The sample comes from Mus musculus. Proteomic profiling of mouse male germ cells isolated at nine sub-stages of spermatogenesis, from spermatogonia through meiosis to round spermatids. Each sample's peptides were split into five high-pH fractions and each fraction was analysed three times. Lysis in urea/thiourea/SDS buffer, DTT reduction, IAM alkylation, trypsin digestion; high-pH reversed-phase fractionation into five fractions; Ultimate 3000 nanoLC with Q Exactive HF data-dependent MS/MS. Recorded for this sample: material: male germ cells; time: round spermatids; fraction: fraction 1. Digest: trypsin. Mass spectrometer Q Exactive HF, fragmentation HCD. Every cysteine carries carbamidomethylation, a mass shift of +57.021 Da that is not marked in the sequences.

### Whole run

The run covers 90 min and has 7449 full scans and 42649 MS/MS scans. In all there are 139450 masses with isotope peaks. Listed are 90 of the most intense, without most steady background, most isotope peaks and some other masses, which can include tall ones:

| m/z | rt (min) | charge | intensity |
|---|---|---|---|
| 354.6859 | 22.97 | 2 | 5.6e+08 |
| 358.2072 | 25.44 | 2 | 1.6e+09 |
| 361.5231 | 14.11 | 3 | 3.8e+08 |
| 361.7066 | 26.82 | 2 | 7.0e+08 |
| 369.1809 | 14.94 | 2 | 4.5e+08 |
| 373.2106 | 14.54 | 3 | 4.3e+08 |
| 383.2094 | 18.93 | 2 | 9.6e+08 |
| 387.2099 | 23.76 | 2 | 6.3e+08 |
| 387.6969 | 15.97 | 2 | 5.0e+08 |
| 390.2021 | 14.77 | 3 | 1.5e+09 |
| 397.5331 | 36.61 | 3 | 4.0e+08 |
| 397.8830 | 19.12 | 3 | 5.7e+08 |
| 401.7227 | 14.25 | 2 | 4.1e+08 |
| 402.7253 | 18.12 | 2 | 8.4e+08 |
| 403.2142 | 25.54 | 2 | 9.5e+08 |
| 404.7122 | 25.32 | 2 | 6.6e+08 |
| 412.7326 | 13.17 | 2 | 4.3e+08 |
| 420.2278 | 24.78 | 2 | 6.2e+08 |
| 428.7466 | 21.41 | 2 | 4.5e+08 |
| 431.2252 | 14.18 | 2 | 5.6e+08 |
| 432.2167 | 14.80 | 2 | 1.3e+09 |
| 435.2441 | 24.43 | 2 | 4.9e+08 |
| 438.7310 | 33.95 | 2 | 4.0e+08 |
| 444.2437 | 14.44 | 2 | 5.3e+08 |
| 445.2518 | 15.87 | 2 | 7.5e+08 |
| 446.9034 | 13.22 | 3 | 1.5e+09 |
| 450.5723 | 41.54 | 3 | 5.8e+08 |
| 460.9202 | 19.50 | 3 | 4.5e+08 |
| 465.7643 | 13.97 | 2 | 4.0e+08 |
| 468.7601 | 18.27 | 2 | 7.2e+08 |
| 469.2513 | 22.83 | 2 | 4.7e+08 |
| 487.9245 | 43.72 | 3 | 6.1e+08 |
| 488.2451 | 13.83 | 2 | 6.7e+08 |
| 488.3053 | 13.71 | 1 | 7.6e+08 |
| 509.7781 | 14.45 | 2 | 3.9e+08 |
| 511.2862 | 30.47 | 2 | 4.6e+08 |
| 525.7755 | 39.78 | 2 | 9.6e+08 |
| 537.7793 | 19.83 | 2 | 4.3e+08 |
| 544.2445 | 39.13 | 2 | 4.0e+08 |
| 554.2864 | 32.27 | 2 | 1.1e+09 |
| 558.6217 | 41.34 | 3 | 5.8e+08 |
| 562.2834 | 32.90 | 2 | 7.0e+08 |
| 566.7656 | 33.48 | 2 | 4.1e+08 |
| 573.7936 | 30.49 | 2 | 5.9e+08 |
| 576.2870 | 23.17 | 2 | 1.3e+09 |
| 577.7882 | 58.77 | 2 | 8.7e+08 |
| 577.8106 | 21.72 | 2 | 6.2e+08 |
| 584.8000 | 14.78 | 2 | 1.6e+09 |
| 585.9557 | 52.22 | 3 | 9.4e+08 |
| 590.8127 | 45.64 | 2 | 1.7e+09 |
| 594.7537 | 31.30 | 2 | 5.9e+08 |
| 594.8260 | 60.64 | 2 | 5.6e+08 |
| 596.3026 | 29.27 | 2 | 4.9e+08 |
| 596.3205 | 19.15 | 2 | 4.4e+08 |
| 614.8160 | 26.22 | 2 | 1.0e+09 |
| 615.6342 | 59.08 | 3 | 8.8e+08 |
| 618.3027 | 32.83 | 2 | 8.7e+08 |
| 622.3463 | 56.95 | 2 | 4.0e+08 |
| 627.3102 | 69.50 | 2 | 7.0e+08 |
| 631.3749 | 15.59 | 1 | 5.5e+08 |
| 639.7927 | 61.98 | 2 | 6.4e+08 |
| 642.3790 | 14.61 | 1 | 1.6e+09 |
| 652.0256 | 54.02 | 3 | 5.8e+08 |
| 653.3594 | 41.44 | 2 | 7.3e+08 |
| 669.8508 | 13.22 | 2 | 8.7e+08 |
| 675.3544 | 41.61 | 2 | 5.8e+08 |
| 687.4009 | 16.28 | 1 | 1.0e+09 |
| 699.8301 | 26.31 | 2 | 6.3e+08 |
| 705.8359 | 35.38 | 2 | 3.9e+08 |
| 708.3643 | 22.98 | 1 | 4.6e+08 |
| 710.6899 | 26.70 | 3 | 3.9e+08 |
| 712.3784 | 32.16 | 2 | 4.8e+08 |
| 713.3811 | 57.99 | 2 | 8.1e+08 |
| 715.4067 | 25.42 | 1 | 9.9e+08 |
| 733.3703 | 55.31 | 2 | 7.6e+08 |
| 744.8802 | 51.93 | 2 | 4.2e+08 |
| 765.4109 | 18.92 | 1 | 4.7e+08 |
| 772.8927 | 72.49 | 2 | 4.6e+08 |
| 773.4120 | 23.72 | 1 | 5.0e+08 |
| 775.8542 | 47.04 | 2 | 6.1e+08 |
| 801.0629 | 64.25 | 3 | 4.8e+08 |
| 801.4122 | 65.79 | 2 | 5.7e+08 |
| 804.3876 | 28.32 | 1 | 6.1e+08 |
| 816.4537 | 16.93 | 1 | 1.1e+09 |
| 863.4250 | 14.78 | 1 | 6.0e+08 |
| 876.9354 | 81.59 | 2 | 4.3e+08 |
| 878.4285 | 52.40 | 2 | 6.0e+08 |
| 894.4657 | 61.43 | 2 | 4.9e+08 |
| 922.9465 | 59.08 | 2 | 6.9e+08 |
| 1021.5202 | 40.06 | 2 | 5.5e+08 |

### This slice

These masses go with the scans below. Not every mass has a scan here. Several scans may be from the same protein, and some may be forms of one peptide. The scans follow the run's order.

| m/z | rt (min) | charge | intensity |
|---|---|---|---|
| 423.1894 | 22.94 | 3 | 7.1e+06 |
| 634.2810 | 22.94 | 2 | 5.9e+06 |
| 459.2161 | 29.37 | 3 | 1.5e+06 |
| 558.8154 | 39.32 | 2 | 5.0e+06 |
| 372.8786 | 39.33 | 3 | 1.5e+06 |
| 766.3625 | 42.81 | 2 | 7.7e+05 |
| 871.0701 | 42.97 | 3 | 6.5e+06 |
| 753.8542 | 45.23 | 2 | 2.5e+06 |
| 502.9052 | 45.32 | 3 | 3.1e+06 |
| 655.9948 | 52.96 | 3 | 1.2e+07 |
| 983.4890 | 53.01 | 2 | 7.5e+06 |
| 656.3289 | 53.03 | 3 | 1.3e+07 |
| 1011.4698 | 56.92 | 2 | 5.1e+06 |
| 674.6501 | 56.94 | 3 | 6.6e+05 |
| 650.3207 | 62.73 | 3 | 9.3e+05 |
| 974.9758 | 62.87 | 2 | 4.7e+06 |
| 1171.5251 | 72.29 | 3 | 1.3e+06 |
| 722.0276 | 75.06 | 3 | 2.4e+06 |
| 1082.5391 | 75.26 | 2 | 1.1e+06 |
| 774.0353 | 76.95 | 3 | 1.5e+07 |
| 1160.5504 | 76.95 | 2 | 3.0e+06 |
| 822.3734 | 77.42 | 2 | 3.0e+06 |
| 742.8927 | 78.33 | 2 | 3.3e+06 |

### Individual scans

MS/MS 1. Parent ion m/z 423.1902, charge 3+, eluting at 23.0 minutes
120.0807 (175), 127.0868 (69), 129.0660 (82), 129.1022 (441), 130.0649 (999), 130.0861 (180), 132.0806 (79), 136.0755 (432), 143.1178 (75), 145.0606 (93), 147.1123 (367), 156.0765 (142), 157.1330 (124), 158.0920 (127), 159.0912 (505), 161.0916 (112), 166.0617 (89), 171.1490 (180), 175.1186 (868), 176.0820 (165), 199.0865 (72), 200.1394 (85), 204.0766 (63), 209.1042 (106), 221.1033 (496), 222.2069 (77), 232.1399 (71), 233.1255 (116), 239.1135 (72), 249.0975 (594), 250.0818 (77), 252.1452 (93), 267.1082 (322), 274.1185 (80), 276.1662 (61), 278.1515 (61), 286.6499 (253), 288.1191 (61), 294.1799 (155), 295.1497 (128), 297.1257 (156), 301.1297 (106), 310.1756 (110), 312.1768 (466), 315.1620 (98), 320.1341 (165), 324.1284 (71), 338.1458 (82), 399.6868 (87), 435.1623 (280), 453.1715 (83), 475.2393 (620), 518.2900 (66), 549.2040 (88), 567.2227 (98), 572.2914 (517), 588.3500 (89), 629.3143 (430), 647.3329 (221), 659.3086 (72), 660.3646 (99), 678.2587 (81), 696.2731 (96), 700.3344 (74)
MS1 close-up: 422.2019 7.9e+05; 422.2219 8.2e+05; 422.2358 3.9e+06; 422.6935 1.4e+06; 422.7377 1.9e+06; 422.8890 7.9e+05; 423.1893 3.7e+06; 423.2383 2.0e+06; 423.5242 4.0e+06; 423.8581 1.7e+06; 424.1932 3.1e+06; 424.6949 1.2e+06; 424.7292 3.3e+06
Proposed peptide: EHADWGPYHR
Probability: 99%
Protein: Spermatogenesis-associated protein 33 (Spata33, Q8C624)
Fragment annotation: 175.1186 = y1, 475.2393 = y3, 249.0975 = b2-H2O, 572.2914 = y4, 159.0912 = imm(W), 312.1768 = y2, 136.0755 = imm(Y), 629.3143 = y5, 267.1082 = b2, 435.1623 = b4-H2O, 286.6499 = y4++, 295.1497 = y2-NH3, 158.0920 = y1-NH3, 209.1042 = HA internal, 301.1297 = YH internal, 315.1620 = y5++, 696.2731 = b6, 399.6868 = y6-NH3++, 453.1715 = b4, 338.1458 = b3, 678.2587 = b6-H2O, 239.1135 = a2, 324.1284 = HAD internal

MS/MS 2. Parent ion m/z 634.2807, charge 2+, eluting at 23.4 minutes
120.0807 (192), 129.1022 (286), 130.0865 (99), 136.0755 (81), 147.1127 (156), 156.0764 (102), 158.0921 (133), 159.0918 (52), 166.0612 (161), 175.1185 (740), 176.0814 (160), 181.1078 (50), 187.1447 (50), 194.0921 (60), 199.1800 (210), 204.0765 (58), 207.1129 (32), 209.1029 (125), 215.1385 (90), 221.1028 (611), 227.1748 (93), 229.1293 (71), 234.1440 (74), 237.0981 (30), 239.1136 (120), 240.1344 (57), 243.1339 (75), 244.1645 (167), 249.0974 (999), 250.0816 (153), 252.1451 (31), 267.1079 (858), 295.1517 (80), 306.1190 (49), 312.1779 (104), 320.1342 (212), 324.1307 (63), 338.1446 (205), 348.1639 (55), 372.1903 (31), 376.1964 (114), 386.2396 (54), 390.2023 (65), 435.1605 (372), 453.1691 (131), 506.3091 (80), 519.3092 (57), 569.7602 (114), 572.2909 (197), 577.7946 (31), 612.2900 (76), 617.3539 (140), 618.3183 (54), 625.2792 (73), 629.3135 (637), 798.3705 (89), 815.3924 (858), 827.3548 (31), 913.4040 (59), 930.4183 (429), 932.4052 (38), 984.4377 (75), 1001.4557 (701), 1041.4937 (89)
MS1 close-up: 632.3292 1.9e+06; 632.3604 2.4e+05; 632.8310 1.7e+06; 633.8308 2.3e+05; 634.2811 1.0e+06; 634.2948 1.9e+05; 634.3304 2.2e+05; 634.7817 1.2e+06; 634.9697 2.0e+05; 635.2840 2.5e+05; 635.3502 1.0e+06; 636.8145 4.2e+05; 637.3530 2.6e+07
Same neutral mass as scan 1, in a different charge state and at about the same time. The peaks in common include scan 1's b2, b3, b4, y1, y2, y4 and y5.
Proposed peptide: EHADWGPYHR
Probability: 99%
Protein: Spermatogenesis-associated protein 33 (Spata33, Q8C624)
Fragment annotation: 249.0974 = b2-H2O, 267.1079 = b2, 815.3924 = y6, 175.1185 = y1, 1001.4557 = y8, 629.3135 = y5, 930.4183 = y7, 435.1605 = b4-H2O, 338.1446 = b3, 572.2909 = y4, 158.0921 = y1-NH3, 453.1691 = b4, 209.1029 = HA internal, 239.1136 = a2, 569.7602 = y9++, 312.1779 = y2, 798.3705 = y6-NH3, 136.0755 = imm(Y), 295.1517 = y2-NH3, 612.2900 = y5-NH3, 984.4377 = y8-NH3, 625.2792 = p-H2O++, 324.1307 = HAD internal, 159.0918 = imm(W), 181.1078 = HA-CO internal

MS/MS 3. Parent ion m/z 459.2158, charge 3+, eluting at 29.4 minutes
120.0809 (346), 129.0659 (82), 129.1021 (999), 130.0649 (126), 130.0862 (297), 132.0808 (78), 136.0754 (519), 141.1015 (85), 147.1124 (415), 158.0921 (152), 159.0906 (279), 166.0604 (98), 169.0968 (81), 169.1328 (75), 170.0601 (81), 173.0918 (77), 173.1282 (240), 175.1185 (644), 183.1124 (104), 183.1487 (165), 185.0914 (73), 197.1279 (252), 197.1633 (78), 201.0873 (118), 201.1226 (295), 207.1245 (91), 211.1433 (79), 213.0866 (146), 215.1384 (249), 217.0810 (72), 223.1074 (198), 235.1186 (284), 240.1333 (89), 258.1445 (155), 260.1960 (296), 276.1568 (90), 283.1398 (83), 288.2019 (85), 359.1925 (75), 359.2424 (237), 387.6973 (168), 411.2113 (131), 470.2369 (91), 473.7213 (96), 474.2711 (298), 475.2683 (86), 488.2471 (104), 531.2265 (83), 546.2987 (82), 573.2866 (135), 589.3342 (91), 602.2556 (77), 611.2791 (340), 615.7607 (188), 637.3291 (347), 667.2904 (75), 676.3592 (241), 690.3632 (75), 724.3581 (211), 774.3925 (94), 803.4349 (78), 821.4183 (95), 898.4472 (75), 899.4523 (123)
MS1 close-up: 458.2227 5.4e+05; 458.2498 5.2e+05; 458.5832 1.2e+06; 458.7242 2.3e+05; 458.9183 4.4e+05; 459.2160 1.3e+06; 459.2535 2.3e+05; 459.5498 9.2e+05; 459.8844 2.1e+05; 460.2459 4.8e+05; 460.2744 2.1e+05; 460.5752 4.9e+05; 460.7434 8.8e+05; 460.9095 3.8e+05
Proposed peptide: KWDGDHYDALR
Probability: 99%
Protein: WD and tetratricopeptide repeats protein 1 (Wdtc1, Q80ZK9)
Fragment annotation: 175.1185 = y1, 136.0754 = imm(Y), 637.3291 = y5, 474.2711 = y4, 159.0906 = imm(W), 359.2424 = y3, 615.7607 = y10-NH3++, 387.6973 = y6++, 158.0921 = b2++, 473.7213 = y8++, 774.3925 = y6, 288.2019 = y2, 602.2556 = b5

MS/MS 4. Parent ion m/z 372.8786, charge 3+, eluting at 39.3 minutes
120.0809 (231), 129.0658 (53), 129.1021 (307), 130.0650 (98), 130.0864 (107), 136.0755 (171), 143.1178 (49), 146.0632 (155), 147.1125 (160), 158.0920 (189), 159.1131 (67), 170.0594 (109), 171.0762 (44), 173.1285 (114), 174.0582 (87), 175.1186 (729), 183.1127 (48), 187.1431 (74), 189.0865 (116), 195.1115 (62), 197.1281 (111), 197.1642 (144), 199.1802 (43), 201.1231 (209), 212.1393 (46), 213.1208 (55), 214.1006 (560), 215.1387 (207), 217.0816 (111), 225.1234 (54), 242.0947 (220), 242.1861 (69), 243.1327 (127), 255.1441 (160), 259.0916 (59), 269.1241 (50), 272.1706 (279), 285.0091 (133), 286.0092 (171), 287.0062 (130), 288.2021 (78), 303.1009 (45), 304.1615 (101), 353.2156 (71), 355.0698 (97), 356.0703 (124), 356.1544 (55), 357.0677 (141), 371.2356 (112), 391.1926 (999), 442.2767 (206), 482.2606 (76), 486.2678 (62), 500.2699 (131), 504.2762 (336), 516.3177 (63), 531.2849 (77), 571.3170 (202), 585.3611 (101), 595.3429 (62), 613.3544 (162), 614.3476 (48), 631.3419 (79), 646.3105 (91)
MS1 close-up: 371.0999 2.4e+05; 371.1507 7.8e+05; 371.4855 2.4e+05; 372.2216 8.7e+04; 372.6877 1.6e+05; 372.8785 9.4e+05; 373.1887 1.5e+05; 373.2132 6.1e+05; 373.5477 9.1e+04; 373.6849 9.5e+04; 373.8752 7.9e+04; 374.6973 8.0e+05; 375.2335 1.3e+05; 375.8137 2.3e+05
Proposed peptide: KLEELLSER
Probability: 99%
Protein: Protein PTHB1 (Bbs9, Q811G0)
Fragment annotation: 391.1926 = y3, 175.1186 = y1, 504.2762 = y4, 158.0920 = y1-NH3, 613.3544 = b5, 500.2699 = b4, 304.1615 = y2, 585.3611 = a5, 482.2606 = b4-H2O, 353.2156 = b3-H2O, 242.1861 = b2, 595.3429 = b5-H2O, 486.2678 = y4-H2O

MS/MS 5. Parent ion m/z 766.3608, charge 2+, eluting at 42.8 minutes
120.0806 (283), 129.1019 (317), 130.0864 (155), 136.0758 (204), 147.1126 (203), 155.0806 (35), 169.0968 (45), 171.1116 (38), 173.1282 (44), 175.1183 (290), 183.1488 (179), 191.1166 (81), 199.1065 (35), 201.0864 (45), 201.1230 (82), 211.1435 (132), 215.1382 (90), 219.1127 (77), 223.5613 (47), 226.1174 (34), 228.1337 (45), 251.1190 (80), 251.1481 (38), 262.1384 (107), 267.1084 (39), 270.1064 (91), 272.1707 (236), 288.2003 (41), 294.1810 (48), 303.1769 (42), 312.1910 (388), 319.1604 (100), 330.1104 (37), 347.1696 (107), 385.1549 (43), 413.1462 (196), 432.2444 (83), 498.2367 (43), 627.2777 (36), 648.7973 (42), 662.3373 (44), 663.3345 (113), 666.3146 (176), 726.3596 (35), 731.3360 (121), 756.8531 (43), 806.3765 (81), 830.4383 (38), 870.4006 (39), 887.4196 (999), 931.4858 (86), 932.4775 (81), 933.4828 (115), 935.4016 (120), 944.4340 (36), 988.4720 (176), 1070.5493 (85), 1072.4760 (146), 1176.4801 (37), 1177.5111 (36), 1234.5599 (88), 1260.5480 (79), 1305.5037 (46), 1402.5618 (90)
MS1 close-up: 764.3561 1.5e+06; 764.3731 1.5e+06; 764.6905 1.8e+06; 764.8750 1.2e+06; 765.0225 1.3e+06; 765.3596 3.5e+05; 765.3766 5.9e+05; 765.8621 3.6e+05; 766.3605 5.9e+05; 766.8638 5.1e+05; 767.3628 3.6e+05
Proposed peptide: FAQIHEMQDLGDK
Probability: 99%
Protein: Lon protease homolog, mitochondrial (Lonp1, Q8CGK3)
Fragment annotation: 129.1019 = y1-H2O, 120.0806 = imm(F), 147.1126 = y1, 130.0864 = y1-NH3, 1072.4760 = y9, 935.4016 = y8, 347.1696 = b3, 262.1384 = y2, 319.1604 = y3, 432.2444 = y4, 191.1166 = a2, 806.3765 = y7, 219.1127 = b2, 648.7973 = y11-NH3++, 627.2777 = b11-NH3++, 726.3596 = b6

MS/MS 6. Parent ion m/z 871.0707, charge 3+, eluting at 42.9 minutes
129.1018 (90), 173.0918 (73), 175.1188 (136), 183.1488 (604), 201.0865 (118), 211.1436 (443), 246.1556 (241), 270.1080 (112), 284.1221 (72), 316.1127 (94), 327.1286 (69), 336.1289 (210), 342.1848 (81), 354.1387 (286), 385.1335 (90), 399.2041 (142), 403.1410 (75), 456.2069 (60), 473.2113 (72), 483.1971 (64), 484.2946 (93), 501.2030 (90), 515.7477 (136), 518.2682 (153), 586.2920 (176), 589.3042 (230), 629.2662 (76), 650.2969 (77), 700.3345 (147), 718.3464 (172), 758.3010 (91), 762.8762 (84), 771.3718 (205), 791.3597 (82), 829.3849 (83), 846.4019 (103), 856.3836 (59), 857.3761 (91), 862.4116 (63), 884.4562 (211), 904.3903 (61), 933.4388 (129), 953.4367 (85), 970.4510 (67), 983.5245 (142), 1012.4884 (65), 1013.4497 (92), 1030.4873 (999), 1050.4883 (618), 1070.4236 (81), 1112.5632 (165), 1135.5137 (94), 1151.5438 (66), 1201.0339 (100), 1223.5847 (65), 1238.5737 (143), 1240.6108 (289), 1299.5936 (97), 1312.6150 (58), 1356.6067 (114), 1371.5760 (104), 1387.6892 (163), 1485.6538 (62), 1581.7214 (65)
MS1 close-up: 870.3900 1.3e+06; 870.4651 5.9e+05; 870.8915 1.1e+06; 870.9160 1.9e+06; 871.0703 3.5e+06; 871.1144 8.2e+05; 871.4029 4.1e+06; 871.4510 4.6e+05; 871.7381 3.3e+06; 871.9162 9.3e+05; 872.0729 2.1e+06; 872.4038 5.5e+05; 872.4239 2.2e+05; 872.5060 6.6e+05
Proposed peptide: PLMGLGQADKDEGPGDPSQEAGTQGR
Probability: 99%
Protein: Opioid growth factor receptor (Ogfr, Q99PG2)
Fragment annotation: 1030.4873 = y10, 183.1488 = a2, 211.1436 = b2, 589.3042 = y6, 718.3464 = y7, 518.2682 = y5, 700.3345 = y7-H2O, 1238.5737 = b12-NH3, 399.2041 = b4, 175.1188 = y1, 515.7477 = y10++, 933.4388 = y9, 201.0865 = EA internal, 1356.6067 = y14, 270.1080 = PGD internal, 846.4019 = y8, 1201.0339 = y24++, 1299.5936 = y13, 1135.5137 = y23++, 829.3849 = y8-NH3, 791.3597 = b16++, 342.1848 = b3, 650.2969 = y13++, 173.0918 = EA-CO internal, 284.1221 = EGP internal, 327.1286 = GPGD internal, 1581.7214 = b16, 1012.4884 = y10-H2O, 1485.6538 = y15, 856.3836 = y17-NH3++, 1312.6150 = b13

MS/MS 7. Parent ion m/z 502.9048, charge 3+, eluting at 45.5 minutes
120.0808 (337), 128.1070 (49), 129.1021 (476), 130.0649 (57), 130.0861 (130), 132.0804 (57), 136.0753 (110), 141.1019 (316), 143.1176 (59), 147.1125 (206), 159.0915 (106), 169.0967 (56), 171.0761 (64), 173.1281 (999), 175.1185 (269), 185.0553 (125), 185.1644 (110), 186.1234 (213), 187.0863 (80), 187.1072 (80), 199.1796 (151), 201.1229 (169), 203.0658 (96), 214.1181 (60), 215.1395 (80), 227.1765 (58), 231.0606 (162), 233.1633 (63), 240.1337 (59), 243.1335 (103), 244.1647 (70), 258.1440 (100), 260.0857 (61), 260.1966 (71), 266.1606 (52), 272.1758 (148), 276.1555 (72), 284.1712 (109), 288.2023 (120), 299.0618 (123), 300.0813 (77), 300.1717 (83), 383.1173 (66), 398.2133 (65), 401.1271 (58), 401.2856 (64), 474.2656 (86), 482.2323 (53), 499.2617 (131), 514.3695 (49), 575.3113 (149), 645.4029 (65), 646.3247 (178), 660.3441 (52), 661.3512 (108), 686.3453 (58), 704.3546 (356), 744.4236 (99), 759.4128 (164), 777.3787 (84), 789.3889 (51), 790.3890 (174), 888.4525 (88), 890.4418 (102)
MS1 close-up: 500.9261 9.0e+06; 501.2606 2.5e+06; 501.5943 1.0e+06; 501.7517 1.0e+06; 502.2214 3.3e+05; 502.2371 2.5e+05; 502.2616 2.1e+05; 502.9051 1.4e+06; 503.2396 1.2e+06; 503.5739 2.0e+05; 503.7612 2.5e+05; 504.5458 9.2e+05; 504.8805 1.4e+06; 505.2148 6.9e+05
Proposed peptide: SLDDSTELFTNHK
Probability: 99%
Protein: Protein PTHB1 (Bbs9, Q811G0)
Fragment annotation: 173.1281 = a2, 129.1021 = y1-H2O, 120.0808 = imm(F), 147.1125 = y1, 646.3247 = y5, 201.1229 = b2, 759.4128 = y6, 499.2617 = y4, 130.0861 = y1-NH3, 284.1712 = y2, 888.4525 = y7, 398.2133 = y3, 482.2323 = y4-NH3, 266.1606 = y2-H2O

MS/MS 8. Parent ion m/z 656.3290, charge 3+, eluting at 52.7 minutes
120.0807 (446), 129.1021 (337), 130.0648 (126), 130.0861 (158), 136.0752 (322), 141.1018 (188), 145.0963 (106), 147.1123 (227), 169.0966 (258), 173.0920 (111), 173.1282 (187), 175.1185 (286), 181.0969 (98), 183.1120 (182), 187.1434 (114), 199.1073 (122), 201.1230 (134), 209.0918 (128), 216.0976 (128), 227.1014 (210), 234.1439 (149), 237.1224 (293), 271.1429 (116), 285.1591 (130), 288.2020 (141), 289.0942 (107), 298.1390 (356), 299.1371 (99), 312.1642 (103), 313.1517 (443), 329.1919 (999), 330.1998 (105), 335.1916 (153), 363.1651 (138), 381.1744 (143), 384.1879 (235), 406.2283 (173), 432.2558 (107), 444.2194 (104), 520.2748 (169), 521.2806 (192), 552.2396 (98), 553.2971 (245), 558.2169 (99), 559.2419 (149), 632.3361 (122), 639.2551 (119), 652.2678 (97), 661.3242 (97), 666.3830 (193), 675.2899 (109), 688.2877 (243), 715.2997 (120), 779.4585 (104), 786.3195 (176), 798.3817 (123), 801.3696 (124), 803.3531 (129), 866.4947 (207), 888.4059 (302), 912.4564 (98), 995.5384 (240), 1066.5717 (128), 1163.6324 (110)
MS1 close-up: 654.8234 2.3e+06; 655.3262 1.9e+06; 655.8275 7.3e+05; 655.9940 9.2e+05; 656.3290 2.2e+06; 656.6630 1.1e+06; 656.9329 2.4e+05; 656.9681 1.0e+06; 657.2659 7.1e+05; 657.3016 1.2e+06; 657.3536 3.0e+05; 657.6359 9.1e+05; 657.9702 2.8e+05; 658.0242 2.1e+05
Proposed peptide: QSDKESQPAESLLFATSK as its M+1 isotope
Probability: 99%
Protein: Spermatogenesis-associated protein 33 (Spata33, Q8C624)
Fragment annotation: 120.0807 = imm(F), 313.1517 = SQP internal, 298.1390 = PAE internal, 129.1021 = y1-H2O, 553.2971 = y5, 995.5384 = y9, 384.1879 = SQPA internal, 147.1123 = y1, 866.4947 = y8, 666.3830 = y6, 786.3195 = b7-NH3, 406.2283 = y4, 130.0861 = y1-NH3, 335.1916 = y3, 234.1439 = y2, 803.3531 = b7, 216.0976 = b2, 1066.5717 = y10, 1163.6324 = y11, 675.2899 = b6, 779.4585 = y7

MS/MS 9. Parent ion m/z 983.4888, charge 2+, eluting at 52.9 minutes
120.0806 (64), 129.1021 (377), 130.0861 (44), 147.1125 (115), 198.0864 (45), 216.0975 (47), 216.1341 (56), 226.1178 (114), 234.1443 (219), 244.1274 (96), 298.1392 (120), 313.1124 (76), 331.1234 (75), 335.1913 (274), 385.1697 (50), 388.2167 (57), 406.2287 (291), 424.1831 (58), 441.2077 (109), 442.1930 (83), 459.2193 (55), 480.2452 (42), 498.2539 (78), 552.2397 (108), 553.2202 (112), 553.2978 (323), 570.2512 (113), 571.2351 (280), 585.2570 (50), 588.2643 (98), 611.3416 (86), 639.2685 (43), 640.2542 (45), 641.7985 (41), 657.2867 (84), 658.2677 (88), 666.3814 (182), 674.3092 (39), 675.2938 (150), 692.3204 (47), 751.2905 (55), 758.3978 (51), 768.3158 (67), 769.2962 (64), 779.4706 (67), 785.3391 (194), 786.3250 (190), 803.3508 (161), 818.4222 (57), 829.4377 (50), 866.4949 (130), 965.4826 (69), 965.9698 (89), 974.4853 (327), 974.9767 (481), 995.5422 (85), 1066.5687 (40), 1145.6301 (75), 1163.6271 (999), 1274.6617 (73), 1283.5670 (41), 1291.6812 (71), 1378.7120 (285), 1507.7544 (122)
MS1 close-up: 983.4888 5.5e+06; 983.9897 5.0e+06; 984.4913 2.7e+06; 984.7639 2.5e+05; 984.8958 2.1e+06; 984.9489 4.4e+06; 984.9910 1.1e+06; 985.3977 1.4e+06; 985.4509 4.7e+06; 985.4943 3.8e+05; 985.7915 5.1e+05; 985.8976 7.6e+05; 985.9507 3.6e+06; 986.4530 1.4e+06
Proposed peptide: QSDKESQPAESLLFATSK
Probability: 99%
Protein: Spermatogenesis-associated protein 33 (Spata33, Q8C624)
Fragment annotation: 1163.6271 = y11, 974.9767 = p-NH3++, 129.1021 = y1-H2O, 974.4853 = p-H2O++, 553.2978 = y5, 406.2287 = y4, 1378.7120 = y13, 571.2351 = b5-NH3, 335.1913 = y3, 234.1443 = y2, 785.3391 = b7-H2O, 786.3250 = b7-NH3, 666.3814 = y6, 803.3508 = b7, 675.2938 = b6, 866.4949 = y8, 1507.7544 = y14, 298.1392 = PAE internal, 147.1125 = y1, 226.1178 = QP internal, 570.2512 = b5-H2O, 441.2077 = b4-H2O, 588.2643 = b5, 244.1274 = DK internal, 658.2677 = b6-NH3, 611.3416 = PAESLL internal, 995.5422 = y9, 657.2867 = b6-H2O, 442.1930 = b4-NH3, 498.2539 = PAESL internal, 313.1124 = b3-H2O, 331.1234 = b3, 1274.6617 = y12-NH3, 1291.6812 = y12, 779.4706 = y7, 120.0806 = imm(F), 388.2167 = y4-H2O, 216.1341 = y2-H2O, 459.2193 = b4, 585.2570 = b11-H2O++, 385.1697 = PAES internal, 216.0975 = b2, 198.0864 = b2-H2O, 130.0861 = y1-NH3, 1283.5670 = b12-NH3, 641.7985 = b12-H2O++, 1066.5687 = y10

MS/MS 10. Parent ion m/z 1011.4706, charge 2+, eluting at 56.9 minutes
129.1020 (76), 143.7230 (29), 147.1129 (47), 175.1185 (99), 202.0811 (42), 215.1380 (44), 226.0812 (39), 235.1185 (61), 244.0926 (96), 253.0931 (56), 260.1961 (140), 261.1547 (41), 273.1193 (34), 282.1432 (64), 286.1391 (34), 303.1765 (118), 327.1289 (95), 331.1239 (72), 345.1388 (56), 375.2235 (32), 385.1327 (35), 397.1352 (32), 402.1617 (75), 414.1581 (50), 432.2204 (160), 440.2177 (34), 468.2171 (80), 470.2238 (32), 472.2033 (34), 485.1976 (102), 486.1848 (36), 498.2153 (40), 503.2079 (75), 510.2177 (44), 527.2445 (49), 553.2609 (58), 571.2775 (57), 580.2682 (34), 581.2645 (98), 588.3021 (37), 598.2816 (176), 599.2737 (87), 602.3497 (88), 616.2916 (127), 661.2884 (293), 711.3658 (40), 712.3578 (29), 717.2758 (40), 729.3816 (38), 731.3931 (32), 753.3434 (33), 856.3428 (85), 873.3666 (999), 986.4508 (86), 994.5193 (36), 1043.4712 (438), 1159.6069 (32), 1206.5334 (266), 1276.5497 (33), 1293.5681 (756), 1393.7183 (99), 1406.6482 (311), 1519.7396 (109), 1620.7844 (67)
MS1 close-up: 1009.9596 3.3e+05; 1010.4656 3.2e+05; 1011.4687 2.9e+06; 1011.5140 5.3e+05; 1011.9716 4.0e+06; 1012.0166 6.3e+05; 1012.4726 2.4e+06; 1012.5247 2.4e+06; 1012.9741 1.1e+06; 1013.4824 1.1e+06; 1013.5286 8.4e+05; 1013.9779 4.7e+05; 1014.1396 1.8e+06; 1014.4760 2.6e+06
Proposed peptide: ASNETLISYGIPDNDEQR
Probability: 99%
Protein: Spermatogenesis-associated protein 33 (Spata33, Q8C624)
Fragment annotation: 873.3666 = y7, 1293.5681 = y11, 1043.4712 = y9, 1406.6482 = y12, 661.2884 = y5, 1206.5334 = y10, 598.2816 = b6-H2O, 432.2204 = y3, 616.2916 = b6, 303.1765 = y2, 1519.7396 = y13, 485.1976 = b5-H2O, 175.1185 = y1, 244.0926 = NE internal, 327.1289 = PDN internal, 986.4508 = y8, 856.3428 = y7-NH3, 503.2079 = b5, 402.1617 = b4, 331.1239 = SNE internal, 1620.7844 = y14, 345.1388 = NET internal, 215.1380 = TL internal, 202.0811 = SN internal, 711.3658 = b7-H2O, 226.0812 = NE-H2O internal, 729.3816 = b7, 486.1848 = b5-NH3, 385.1327 = b4-NH3, 273.1193 = b3, 1276.5497 = y11-NH3

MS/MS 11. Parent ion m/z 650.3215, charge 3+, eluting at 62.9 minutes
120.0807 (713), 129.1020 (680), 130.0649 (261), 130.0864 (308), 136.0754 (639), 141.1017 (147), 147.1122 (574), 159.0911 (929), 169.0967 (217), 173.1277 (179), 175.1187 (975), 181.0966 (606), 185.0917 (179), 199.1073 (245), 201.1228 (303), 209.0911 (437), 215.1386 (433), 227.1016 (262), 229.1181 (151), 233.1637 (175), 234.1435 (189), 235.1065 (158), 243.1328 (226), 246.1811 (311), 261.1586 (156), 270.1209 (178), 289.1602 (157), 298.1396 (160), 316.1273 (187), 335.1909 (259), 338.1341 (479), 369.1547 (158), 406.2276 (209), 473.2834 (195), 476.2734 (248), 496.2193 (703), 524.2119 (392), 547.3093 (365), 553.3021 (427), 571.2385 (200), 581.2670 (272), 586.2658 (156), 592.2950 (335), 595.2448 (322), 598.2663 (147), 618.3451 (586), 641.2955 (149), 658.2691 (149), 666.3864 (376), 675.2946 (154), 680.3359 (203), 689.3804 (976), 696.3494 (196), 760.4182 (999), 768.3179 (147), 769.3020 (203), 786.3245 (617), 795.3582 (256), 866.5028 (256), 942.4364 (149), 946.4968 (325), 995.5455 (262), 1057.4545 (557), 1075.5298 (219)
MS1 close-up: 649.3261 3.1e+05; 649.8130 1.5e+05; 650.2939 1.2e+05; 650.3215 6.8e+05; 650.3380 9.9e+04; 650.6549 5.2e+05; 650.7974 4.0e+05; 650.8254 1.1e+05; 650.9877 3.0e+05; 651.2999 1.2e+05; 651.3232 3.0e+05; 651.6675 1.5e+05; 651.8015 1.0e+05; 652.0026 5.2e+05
Relative to scan 9, this peptide measures about 17.02 Da lighter. Shared peaks include that scan's y1, y2, y3, y4, y5, y6, y8 and y9. Shifted by that mass: scan 9's b5 to 571.2385, b6 to 658.2691, b7 to 786.3245.
Proposed peptide: [Gln->pyro-Glu]-QSDKESQPAESLLFATSK
Probability: 99%
Protein: Spermatogenesis-associated protein 33 (Spata33, Q8C624)
Fragment annotation: 120.0807 = imm(F), 129.1020 = y1-H2O, 786.3245 = b7, 147.1122 = y1, 553.3021 = y5, 666.3864 = y6, 130.0864 = y1-NH3, 995.5455 = y9, 335.1909 = y3, 866.5028 = y8, 406.2276 = y4, 769.3020 = b7-NH3, 571.2385 = b5, 234.1435 = y2, 298.1396 = PAE internal, 658.2691 = b6, 768.3179 = b7-H2O

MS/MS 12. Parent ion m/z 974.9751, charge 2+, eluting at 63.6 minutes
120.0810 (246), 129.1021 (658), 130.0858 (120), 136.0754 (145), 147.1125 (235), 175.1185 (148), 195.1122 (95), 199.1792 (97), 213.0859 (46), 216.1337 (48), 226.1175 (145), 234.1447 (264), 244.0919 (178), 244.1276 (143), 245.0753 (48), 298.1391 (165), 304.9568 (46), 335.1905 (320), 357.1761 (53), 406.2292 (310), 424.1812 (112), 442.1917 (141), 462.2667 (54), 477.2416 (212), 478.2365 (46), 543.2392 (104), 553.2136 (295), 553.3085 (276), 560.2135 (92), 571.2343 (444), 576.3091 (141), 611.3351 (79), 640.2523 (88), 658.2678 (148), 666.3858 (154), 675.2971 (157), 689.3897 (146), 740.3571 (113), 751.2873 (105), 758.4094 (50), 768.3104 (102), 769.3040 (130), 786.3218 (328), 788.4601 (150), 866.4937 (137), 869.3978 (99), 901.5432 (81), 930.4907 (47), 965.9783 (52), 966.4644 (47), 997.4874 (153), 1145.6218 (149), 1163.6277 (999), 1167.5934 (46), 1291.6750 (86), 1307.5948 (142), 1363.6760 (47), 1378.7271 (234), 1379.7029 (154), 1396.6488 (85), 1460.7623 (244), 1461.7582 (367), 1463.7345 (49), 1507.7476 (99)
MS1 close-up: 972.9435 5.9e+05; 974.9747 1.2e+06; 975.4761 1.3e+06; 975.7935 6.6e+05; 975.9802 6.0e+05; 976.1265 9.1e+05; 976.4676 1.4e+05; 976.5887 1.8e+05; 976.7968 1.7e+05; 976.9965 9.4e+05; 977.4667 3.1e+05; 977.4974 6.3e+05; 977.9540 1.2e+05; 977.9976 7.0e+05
Same neutral mass as scan 11, at another charge. Shared peaks include scan 11's b6, b7, y1, y2, y3, y4, y6 and y8.
Proposed peptide: [Gln->pyro-Glu]-QSDKESQPAESLLFATSK
Probability: 99%
Protein: Spermatogenesis-associated protein 33 (Spata33, Q8C624)
Fragment annotation: 1163.6277 = y11, 129.1021 = y1-H2O, 571.2343 = b5, 786.3218 = b7, 335.1905 = y3, 406.2292 = y4, 234.1447 = y2, 120.0810 = imm(F), 147.1125 = y1, 1378.7271 = y13, 298.1391 = PAE internal, 666.3858 = y6, 1145.6218 = y11-H2O, 658.2678 = b6, 226.1175 = QP internal, 244.1276 = DK internal, 442.1917 = b4, 866.4937 = y8, 769.3040 = b7-NH3, 130.0858 = y1-NH3, 424.1812 = b4-H2O, 543.2392 = a5, 768.3104 = b7-H2O, 1507.7476 = y14, 640.2523 = b6-H2O, 1291.6750 = y12, 1396.6488 = b13, 611.3351 = PAESLL internal, 965.9783 = p-H2O++, 216.1337 = y2-H2O, 966.4644 = p-NH3++

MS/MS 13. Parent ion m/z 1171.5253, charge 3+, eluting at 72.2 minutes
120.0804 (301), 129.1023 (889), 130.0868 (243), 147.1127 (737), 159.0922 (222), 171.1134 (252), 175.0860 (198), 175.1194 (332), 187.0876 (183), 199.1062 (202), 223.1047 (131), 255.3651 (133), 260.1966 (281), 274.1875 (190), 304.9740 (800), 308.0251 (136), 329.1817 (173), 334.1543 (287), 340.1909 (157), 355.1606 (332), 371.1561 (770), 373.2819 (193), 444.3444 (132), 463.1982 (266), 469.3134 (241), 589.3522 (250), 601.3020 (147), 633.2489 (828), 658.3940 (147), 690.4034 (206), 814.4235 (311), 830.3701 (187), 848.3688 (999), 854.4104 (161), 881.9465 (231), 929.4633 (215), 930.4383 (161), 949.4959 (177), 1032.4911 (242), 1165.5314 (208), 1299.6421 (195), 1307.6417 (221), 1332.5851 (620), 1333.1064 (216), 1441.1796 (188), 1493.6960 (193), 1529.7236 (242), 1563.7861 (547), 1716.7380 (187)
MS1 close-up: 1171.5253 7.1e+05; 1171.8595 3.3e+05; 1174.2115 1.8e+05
Proposed peptide: no reliable match

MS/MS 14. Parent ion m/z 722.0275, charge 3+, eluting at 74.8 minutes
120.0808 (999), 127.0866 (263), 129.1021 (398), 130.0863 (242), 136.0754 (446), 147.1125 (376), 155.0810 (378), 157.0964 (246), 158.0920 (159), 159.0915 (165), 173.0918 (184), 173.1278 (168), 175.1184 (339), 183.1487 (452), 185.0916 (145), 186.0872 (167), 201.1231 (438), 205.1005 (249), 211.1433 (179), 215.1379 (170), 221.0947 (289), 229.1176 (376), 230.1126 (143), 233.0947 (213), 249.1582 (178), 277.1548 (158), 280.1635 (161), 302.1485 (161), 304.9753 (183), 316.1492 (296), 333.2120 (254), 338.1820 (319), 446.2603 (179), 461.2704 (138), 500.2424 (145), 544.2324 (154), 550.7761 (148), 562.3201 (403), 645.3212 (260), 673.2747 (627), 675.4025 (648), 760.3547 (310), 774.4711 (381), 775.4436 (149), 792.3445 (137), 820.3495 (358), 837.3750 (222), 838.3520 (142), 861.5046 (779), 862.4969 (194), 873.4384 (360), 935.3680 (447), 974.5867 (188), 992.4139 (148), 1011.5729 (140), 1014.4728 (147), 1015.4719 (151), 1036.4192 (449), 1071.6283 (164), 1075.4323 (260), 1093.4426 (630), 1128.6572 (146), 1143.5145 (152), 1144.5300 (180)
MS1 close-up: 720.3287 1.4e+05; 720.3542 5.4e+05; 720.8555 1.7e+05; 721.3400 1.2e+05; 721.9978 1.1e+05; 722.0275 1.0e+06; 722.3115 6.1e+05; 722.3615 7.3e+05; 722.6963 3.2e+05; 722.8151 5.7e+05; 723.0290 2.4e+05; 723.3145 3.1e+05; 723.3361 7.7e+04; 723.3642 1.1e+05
Proposed peptide: REEEEFN[Deamidated]TGPLSVLTQSVK
Probability: 99%
Protein: Small nuclear ribonucleoprotein Sm D2 (Snrpd2, P62317)
Fragment annotation: 120.0808 = imm(F), 861.5046 = y8, 675.4025 = y6, 1093.4426 = b9, 673.2747 = b5, 183.1487 = PL-CO internal, 1036.4192 = b8, 935.3680 = b7, 201.1231 = LS internal, 562.3201 = y5, 129.1021 = y1-H2O, 774.4711 = y7, 155.0810 = GP internal, 147.1125 = y1, 820.3495 = b6, 127.0866 = GP-CO internal, 1075.4323 = b9-H2O, 333.2120 = y3, 130.0863 = y1-NH3, 974.5867 = y9, 211.1433 = PL internal, 215.1379 = LT internal, 173.1278 = LS-CO internal, 1071.6283 = y10, 544.2324 = b4, 1128.6572 = y11, 230.1126 = TQ internal, 461.2704 = y4

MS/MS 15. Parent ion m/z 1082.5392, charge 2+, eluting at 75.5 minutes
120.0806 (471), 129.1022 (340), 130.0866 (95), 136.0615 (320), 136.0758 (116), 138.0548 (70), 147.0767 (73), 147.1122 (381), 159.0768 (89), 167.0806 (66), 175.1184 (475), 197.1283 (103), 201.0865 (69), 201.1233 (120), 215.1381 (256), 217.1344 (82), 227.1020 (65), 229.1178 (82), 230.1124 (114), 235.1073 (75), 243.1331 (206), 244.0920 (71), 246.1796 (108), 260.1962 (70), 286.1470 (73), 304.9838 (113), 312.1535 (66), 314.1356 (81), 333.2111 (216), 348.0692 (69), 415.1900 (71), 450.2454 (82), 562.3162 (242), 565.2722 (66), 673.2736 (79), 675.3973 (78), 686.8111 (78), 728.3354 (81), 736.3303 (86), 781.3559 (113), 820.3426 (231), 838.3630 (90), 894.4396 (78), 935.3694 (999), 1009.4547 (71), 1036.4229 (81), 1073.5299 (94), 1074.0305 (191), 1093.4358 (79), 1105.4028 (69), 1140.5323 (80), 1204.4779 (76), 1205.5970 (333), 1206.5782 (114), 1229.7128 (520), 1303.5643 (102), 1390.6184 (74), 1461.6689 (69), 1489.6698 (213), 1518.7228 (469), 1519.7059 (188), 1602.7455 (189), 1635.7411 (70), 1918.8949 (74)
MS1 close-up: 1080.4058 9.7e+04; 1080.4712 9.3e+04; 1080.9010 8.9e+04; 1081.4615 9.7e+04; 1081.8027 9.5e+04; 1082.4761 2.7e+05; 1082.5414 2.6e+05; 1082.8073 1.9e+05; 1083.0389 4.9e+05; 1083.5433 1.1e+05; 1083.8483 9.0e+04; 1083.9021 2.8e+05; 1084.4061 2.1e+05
The same neutral mass as scan 14, at another charge. Shared peaks include that scan's b6, b7, b8, b9, y1, y3, y5 and y6.
Proposed peptide: REEEEFN[Deamidated]TGPLSVLTQSVK
Probability: 99%
Protein: Small nuclear ribonucleoprotein Sm D2 (Snrpd2, P62317)
Fragment annotation: 935.3694 = b7, 1229.7128 = y12, 120.0806 = imm(F), 147.1122 = y1, 129.1022 = y1-H2O, 215.1381 = LT internal, 562.3162 = y5, 820.3426 = b6, 333.2111 = y3, 1489.6698 = b13, 1074.0305 = p-NH3++, 1602.7455 = b14, 201.1233 = LS internal, 230.1124 = TQ internal, 246.1796 = y2, 197.1283 = LT-H2O internal, 1303.5643 = b11, 130.0866 = y1-NH3, 1073.5299 = p-H2O++, 159.0768 = TG internal, 736.3303 = b13-H2O++, 1036.4229 = b8, 673.2736 = b5, 1093.4358 = b9, 675.3973 = y6, 1918.8949 = b17, 1390.6184 = b12, 286.1470 = b2, 415.1900 = b3, 1461.6689 = a13

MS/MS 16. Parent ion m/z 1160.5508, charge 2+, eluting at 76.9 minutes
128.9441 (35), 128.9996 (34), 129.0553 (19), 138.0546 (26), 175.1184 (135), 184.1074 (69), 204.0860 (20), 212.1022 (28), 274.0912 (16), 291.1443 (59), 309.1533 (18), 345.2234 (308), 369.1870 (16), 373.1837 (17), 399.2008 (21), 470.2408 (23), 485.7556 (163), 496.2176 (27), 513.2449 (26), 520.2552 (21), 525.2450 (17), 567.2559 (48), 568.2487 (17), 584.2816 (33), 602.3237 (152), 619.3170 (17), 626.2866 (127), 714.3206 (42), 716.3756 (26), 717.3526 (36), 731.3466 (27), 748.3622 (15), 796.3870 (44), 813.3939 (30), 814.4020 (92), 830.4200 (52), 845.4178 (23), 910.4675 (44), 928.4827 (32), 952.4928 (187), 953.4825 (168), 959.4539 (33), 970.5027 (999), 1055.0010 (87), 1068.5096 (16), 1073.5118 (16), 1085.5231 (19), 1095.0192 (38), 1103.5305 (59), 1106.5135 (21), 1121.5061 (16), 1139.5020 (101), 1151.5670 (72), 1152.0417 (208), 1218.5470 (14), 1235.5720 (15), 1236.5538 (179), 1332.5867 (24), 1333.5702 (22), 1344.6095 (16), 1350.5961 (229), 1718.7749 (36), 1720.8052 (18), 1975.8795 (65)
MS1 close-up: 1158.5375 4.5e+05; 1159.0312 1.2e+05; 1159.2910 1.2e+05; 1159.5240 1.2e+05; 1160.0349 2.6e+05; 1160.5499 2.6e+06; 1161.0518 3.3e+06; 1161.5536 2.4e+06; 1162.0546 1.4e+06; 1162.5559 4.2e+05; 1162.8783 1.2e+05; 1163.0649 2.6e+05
Proposed peptide: NPPGFAFVEFEDPRDAADAVR
Probability: 99%
Protein: Serine/arginine-rich splicing factor 3 (Srsf3, P84104)
Fragment annotation: 970.5027 = y9, 345.2234 = y3, 1350.5961 = b12, 1152.0417 = p-NH3++, 952.4928 = y9-H2O, 953.4825 = y9-NH3, 602.3237 = y6, 175.1184 = y1, 626.2866 = PRDAAD internal, 1055.0010 = y19++, 184.1074 = a2, 1975.8795 = b18, 1103.5305 = y20++, 291.1443 = b3-H2O, 830.4200 = b8, 567.2559 = b6-NH3, 714.3206 = b7-NH3, 1095.0192 = y20-NH3++, 1718.7749 = b15, 717.3526 = y7, 959.4539 = b9, 584.2816 = b6, 813.3939 = b8-NH3, 212.1022 = b2, 731.3466 = b7, 496.2176 = b5-NH3, 513.2449 = b5, 1332.5867 = b12-H2O, 470.2408 = PPGFA internal, 1333.5702 = b12-NH3, 1106.5135 = b10, 399.2008 = PPGF internal, 520.2552 = PGFAF internal, 1085.5231 = y10, 309.1533 = b3, 373.1837 = PGFA internal, 369.1870 = DPR internal, 1068.5096 = y10-NH3, 1344.6095 = y12-NH3, 1235.5720 = b11, 1218.5470 = b11-NH3

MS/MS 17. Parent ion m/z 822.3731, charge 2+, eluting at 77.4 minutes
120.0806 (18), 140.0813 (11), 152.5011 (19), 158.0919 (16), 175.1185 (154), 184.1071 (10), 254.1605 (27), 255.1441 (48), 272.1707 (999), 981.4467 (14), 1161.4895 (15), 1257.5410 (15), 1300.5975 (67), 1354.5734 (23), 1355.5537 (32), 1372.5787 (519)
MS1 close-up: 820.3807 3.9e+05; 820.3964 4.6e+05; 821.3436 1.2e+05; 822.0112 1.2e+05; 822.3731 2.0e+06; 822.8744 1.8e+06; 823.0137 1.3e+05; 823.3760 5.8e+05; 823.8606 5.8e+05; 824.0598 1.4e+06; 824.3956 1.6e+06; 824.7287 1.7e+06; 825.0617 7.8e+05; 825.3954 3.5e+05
Proposed peptide: NPPGFAFVEFEDPR + a sodium ion in place of a proton (+21.982 Da) (site open)
Probability: 40%
Protein: Serine/arginine-rich splicing factor 3 (Srsf3, P84104) (or a close relative), if the peptide is right
Fragment annotation: 272.1707 = y2, 1372.5787 = b12, 175.1185 = y1, 255.1441 = y2-NH3, 1355.5537 = b12-NH3, 254.1605 = y2-H2O, 1354.5734 = b12-H2O, 120.0806 = imm(F), 158.0919 = y1-NH3, 1257.5410 = b11, 981.4467 = b9, 184.1071 = a2

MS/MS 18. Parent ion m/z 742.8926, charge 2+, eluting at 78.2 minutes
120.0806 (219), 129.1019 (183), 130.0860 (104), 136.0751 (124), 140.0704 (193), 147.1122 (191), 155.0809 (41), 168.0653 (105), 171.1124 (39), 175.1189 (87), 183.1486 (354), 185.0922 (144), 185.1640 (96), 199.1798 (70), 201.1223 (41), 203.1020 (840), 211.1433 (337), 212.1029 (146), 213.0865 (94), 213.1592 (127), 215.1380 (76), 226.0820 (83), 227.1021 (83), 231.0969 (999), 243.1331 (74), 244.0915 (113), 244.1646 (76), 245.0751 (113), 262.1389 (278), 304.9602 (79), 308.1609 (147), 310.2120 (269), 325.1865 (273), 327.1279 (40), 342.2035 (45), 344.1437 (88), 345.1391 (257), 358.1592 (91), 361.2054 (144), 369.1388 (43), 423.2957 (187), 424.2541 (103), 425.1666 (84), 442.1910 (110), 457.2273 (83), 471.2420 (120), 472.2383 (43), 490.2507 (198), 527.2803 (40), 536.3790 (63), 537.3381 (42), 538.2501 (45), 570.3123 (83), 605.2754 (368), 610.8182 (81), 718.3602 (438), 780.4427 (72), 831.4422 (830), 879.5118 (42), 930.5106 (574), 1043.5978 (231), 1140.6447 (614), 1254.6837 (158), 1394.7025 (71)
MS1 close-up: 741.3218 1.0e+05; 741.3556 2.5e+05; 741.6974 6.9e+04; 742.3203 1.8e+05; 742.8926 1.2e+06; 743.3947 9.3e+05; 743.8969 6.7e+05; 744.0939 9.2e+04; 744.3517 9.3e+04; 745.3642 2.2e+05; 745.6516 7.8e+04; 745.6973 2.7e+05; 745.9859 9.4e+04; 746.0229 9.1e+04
Proposed peptide: TENPLVLIDEVDK
Probability: 99%
Protein: Lon protease homolog, mitochondrial (Lonp1, Q8CGK3)
Fragment annotation: 231.0969 = b2, 203.1020 = a2, 831.4422 = y7, 1140.6447 = y10, 930.5106 = y8, 718.3602 = y6, 605.2754 = y5, 183.1486 = PL-CO internal, 211.1433 = PL internal, 262.1389 = y2, 325.1865 = NPL internal, 310.2120 = PLV internal, 345.1391 = b3, 1043.5978 = y9, 490.2507 = y4, 147.1122 = y1, 423.2957 = PLVL internal, 129.1019 = y1-H2O, 1254.6837 = y11, 212.1029 = NP internal, 361.2054 = y3, 213.1592 = LV internal, 471.2420 = LIDE internal, 244.0915 = EN internal, 245.0751 = DE internal, 442.1910 = b4, 130.0860 = y1-NH3, 424.2541 = NPLV internal, 185.1640 = LV-CO internal, 213.0865 = b2-H2O, 358.1592 = IDE internal, 344.1437 = DEV internal, 425.1666 = b4-NH3, 226.0820 = EN-H2O internal, 457.2273 = IDEV internal, 536.3790 = PLVLI internal, 342.2035 = LID internal, 538.2501 = b5-NH3, 472.2383 = y4-H2O, 327.1279 = b3-H2O

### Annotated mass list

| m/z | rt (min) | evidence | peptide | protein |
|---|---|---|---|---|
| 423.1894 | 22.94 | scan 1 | EHADWGPYHR | Spata33 |
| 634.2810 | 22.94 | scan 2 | EHADWGPYHR | Spata33 |
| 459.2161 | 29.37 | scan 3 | KWDGDHYDALR | Wdtc1 |
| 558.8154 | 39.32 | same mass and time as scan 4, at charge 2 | KLEELLSER | Bbs9 |
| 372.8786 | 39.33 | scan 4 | KLEELLSER | Bbs9 |
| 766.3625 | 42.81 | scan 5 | FAQIHEMQDLGDK | Lonp1 |
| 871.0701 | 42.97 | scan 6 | PLMGLGQADKDEGPGDPSQEAGTQGR | Ogfr |
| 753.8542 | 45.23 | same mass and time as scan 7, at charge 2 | SLDDSTELFTNHK | Bbs9 |
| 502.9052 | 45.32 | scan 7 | SLDDSTELFTNHK | Bbs9 |
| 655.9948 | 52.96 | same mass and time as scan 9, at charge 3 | QSDKESQPAESLLFATSK | Spata33 |
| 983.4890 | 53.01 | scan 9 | QSDKESQPAESLLFATSK | Spata33 |
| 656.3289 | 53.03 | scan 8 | QSDKESQPAESLLFATSK as its M+1 isotope | Spata33 |
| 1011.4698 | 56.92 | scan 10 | ASNETLISYGIPDNDEQR | Spata33 |
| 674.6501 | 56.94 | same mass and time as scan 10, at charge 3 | ASNETLISYGIPDNDEQR | Spata33 |
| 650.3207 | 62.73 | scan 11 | [Gln->pyro-Glu]-QSDKESQPAESLLFATSK | Spata33 |
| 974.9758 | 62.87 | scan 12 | [Gln->pyro-Glu]-QSDKESQPAESLLFATSK | Spata33 |
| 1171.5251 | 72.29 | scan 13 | unknown | - |
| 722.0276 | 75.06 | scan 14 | REEEEFN[Deamidated]TGPLSVLTQSVK | Snrpd2 |
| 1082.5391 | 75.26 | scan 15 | REEEEFN[Deamidated]TGPLSVLTQSVK | Snrpd2 |
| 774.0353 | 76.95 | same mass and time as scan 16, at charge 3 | NPPGFAFVEFEDPRDAADAVR | Srsf3 |
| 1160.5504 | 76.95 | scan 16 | NPPGFAFVEFEDPRDAADAVR | Srsf3 |
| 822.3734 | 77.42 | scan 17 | NPPGFAFVEFEDPR and a sodium ion in place of a proton (+21.982 Da), position not fixed by the fragments (only a guess) | Srsf3 (or a close relative), if the peptide is right |
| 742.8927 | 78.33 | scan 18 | TENPLVLIDEVDK | Lonp1 |

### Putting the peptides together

- Scans 1, 2, 8, 9, 10, 11 and 12: 3 peptides of Spermatogenesis-associated protein 33 (Spata33, Q8C624). These scans cover residues 36-53, 86-103 and 107-116 of its 132 residues.
- Scans 4 and 7: 2 peptides of Protein PTHB1 (Bbs9, Q811G0). These scans cover residues 660-668 and 854-866 of its 885 residues.
- Scans 5 and 18: 2 peptides of Lon protease homolog, mitochondrial (Lonp1, Q8CGK3). These scans cover residues 179-191 and 571-583 of its 949 residues.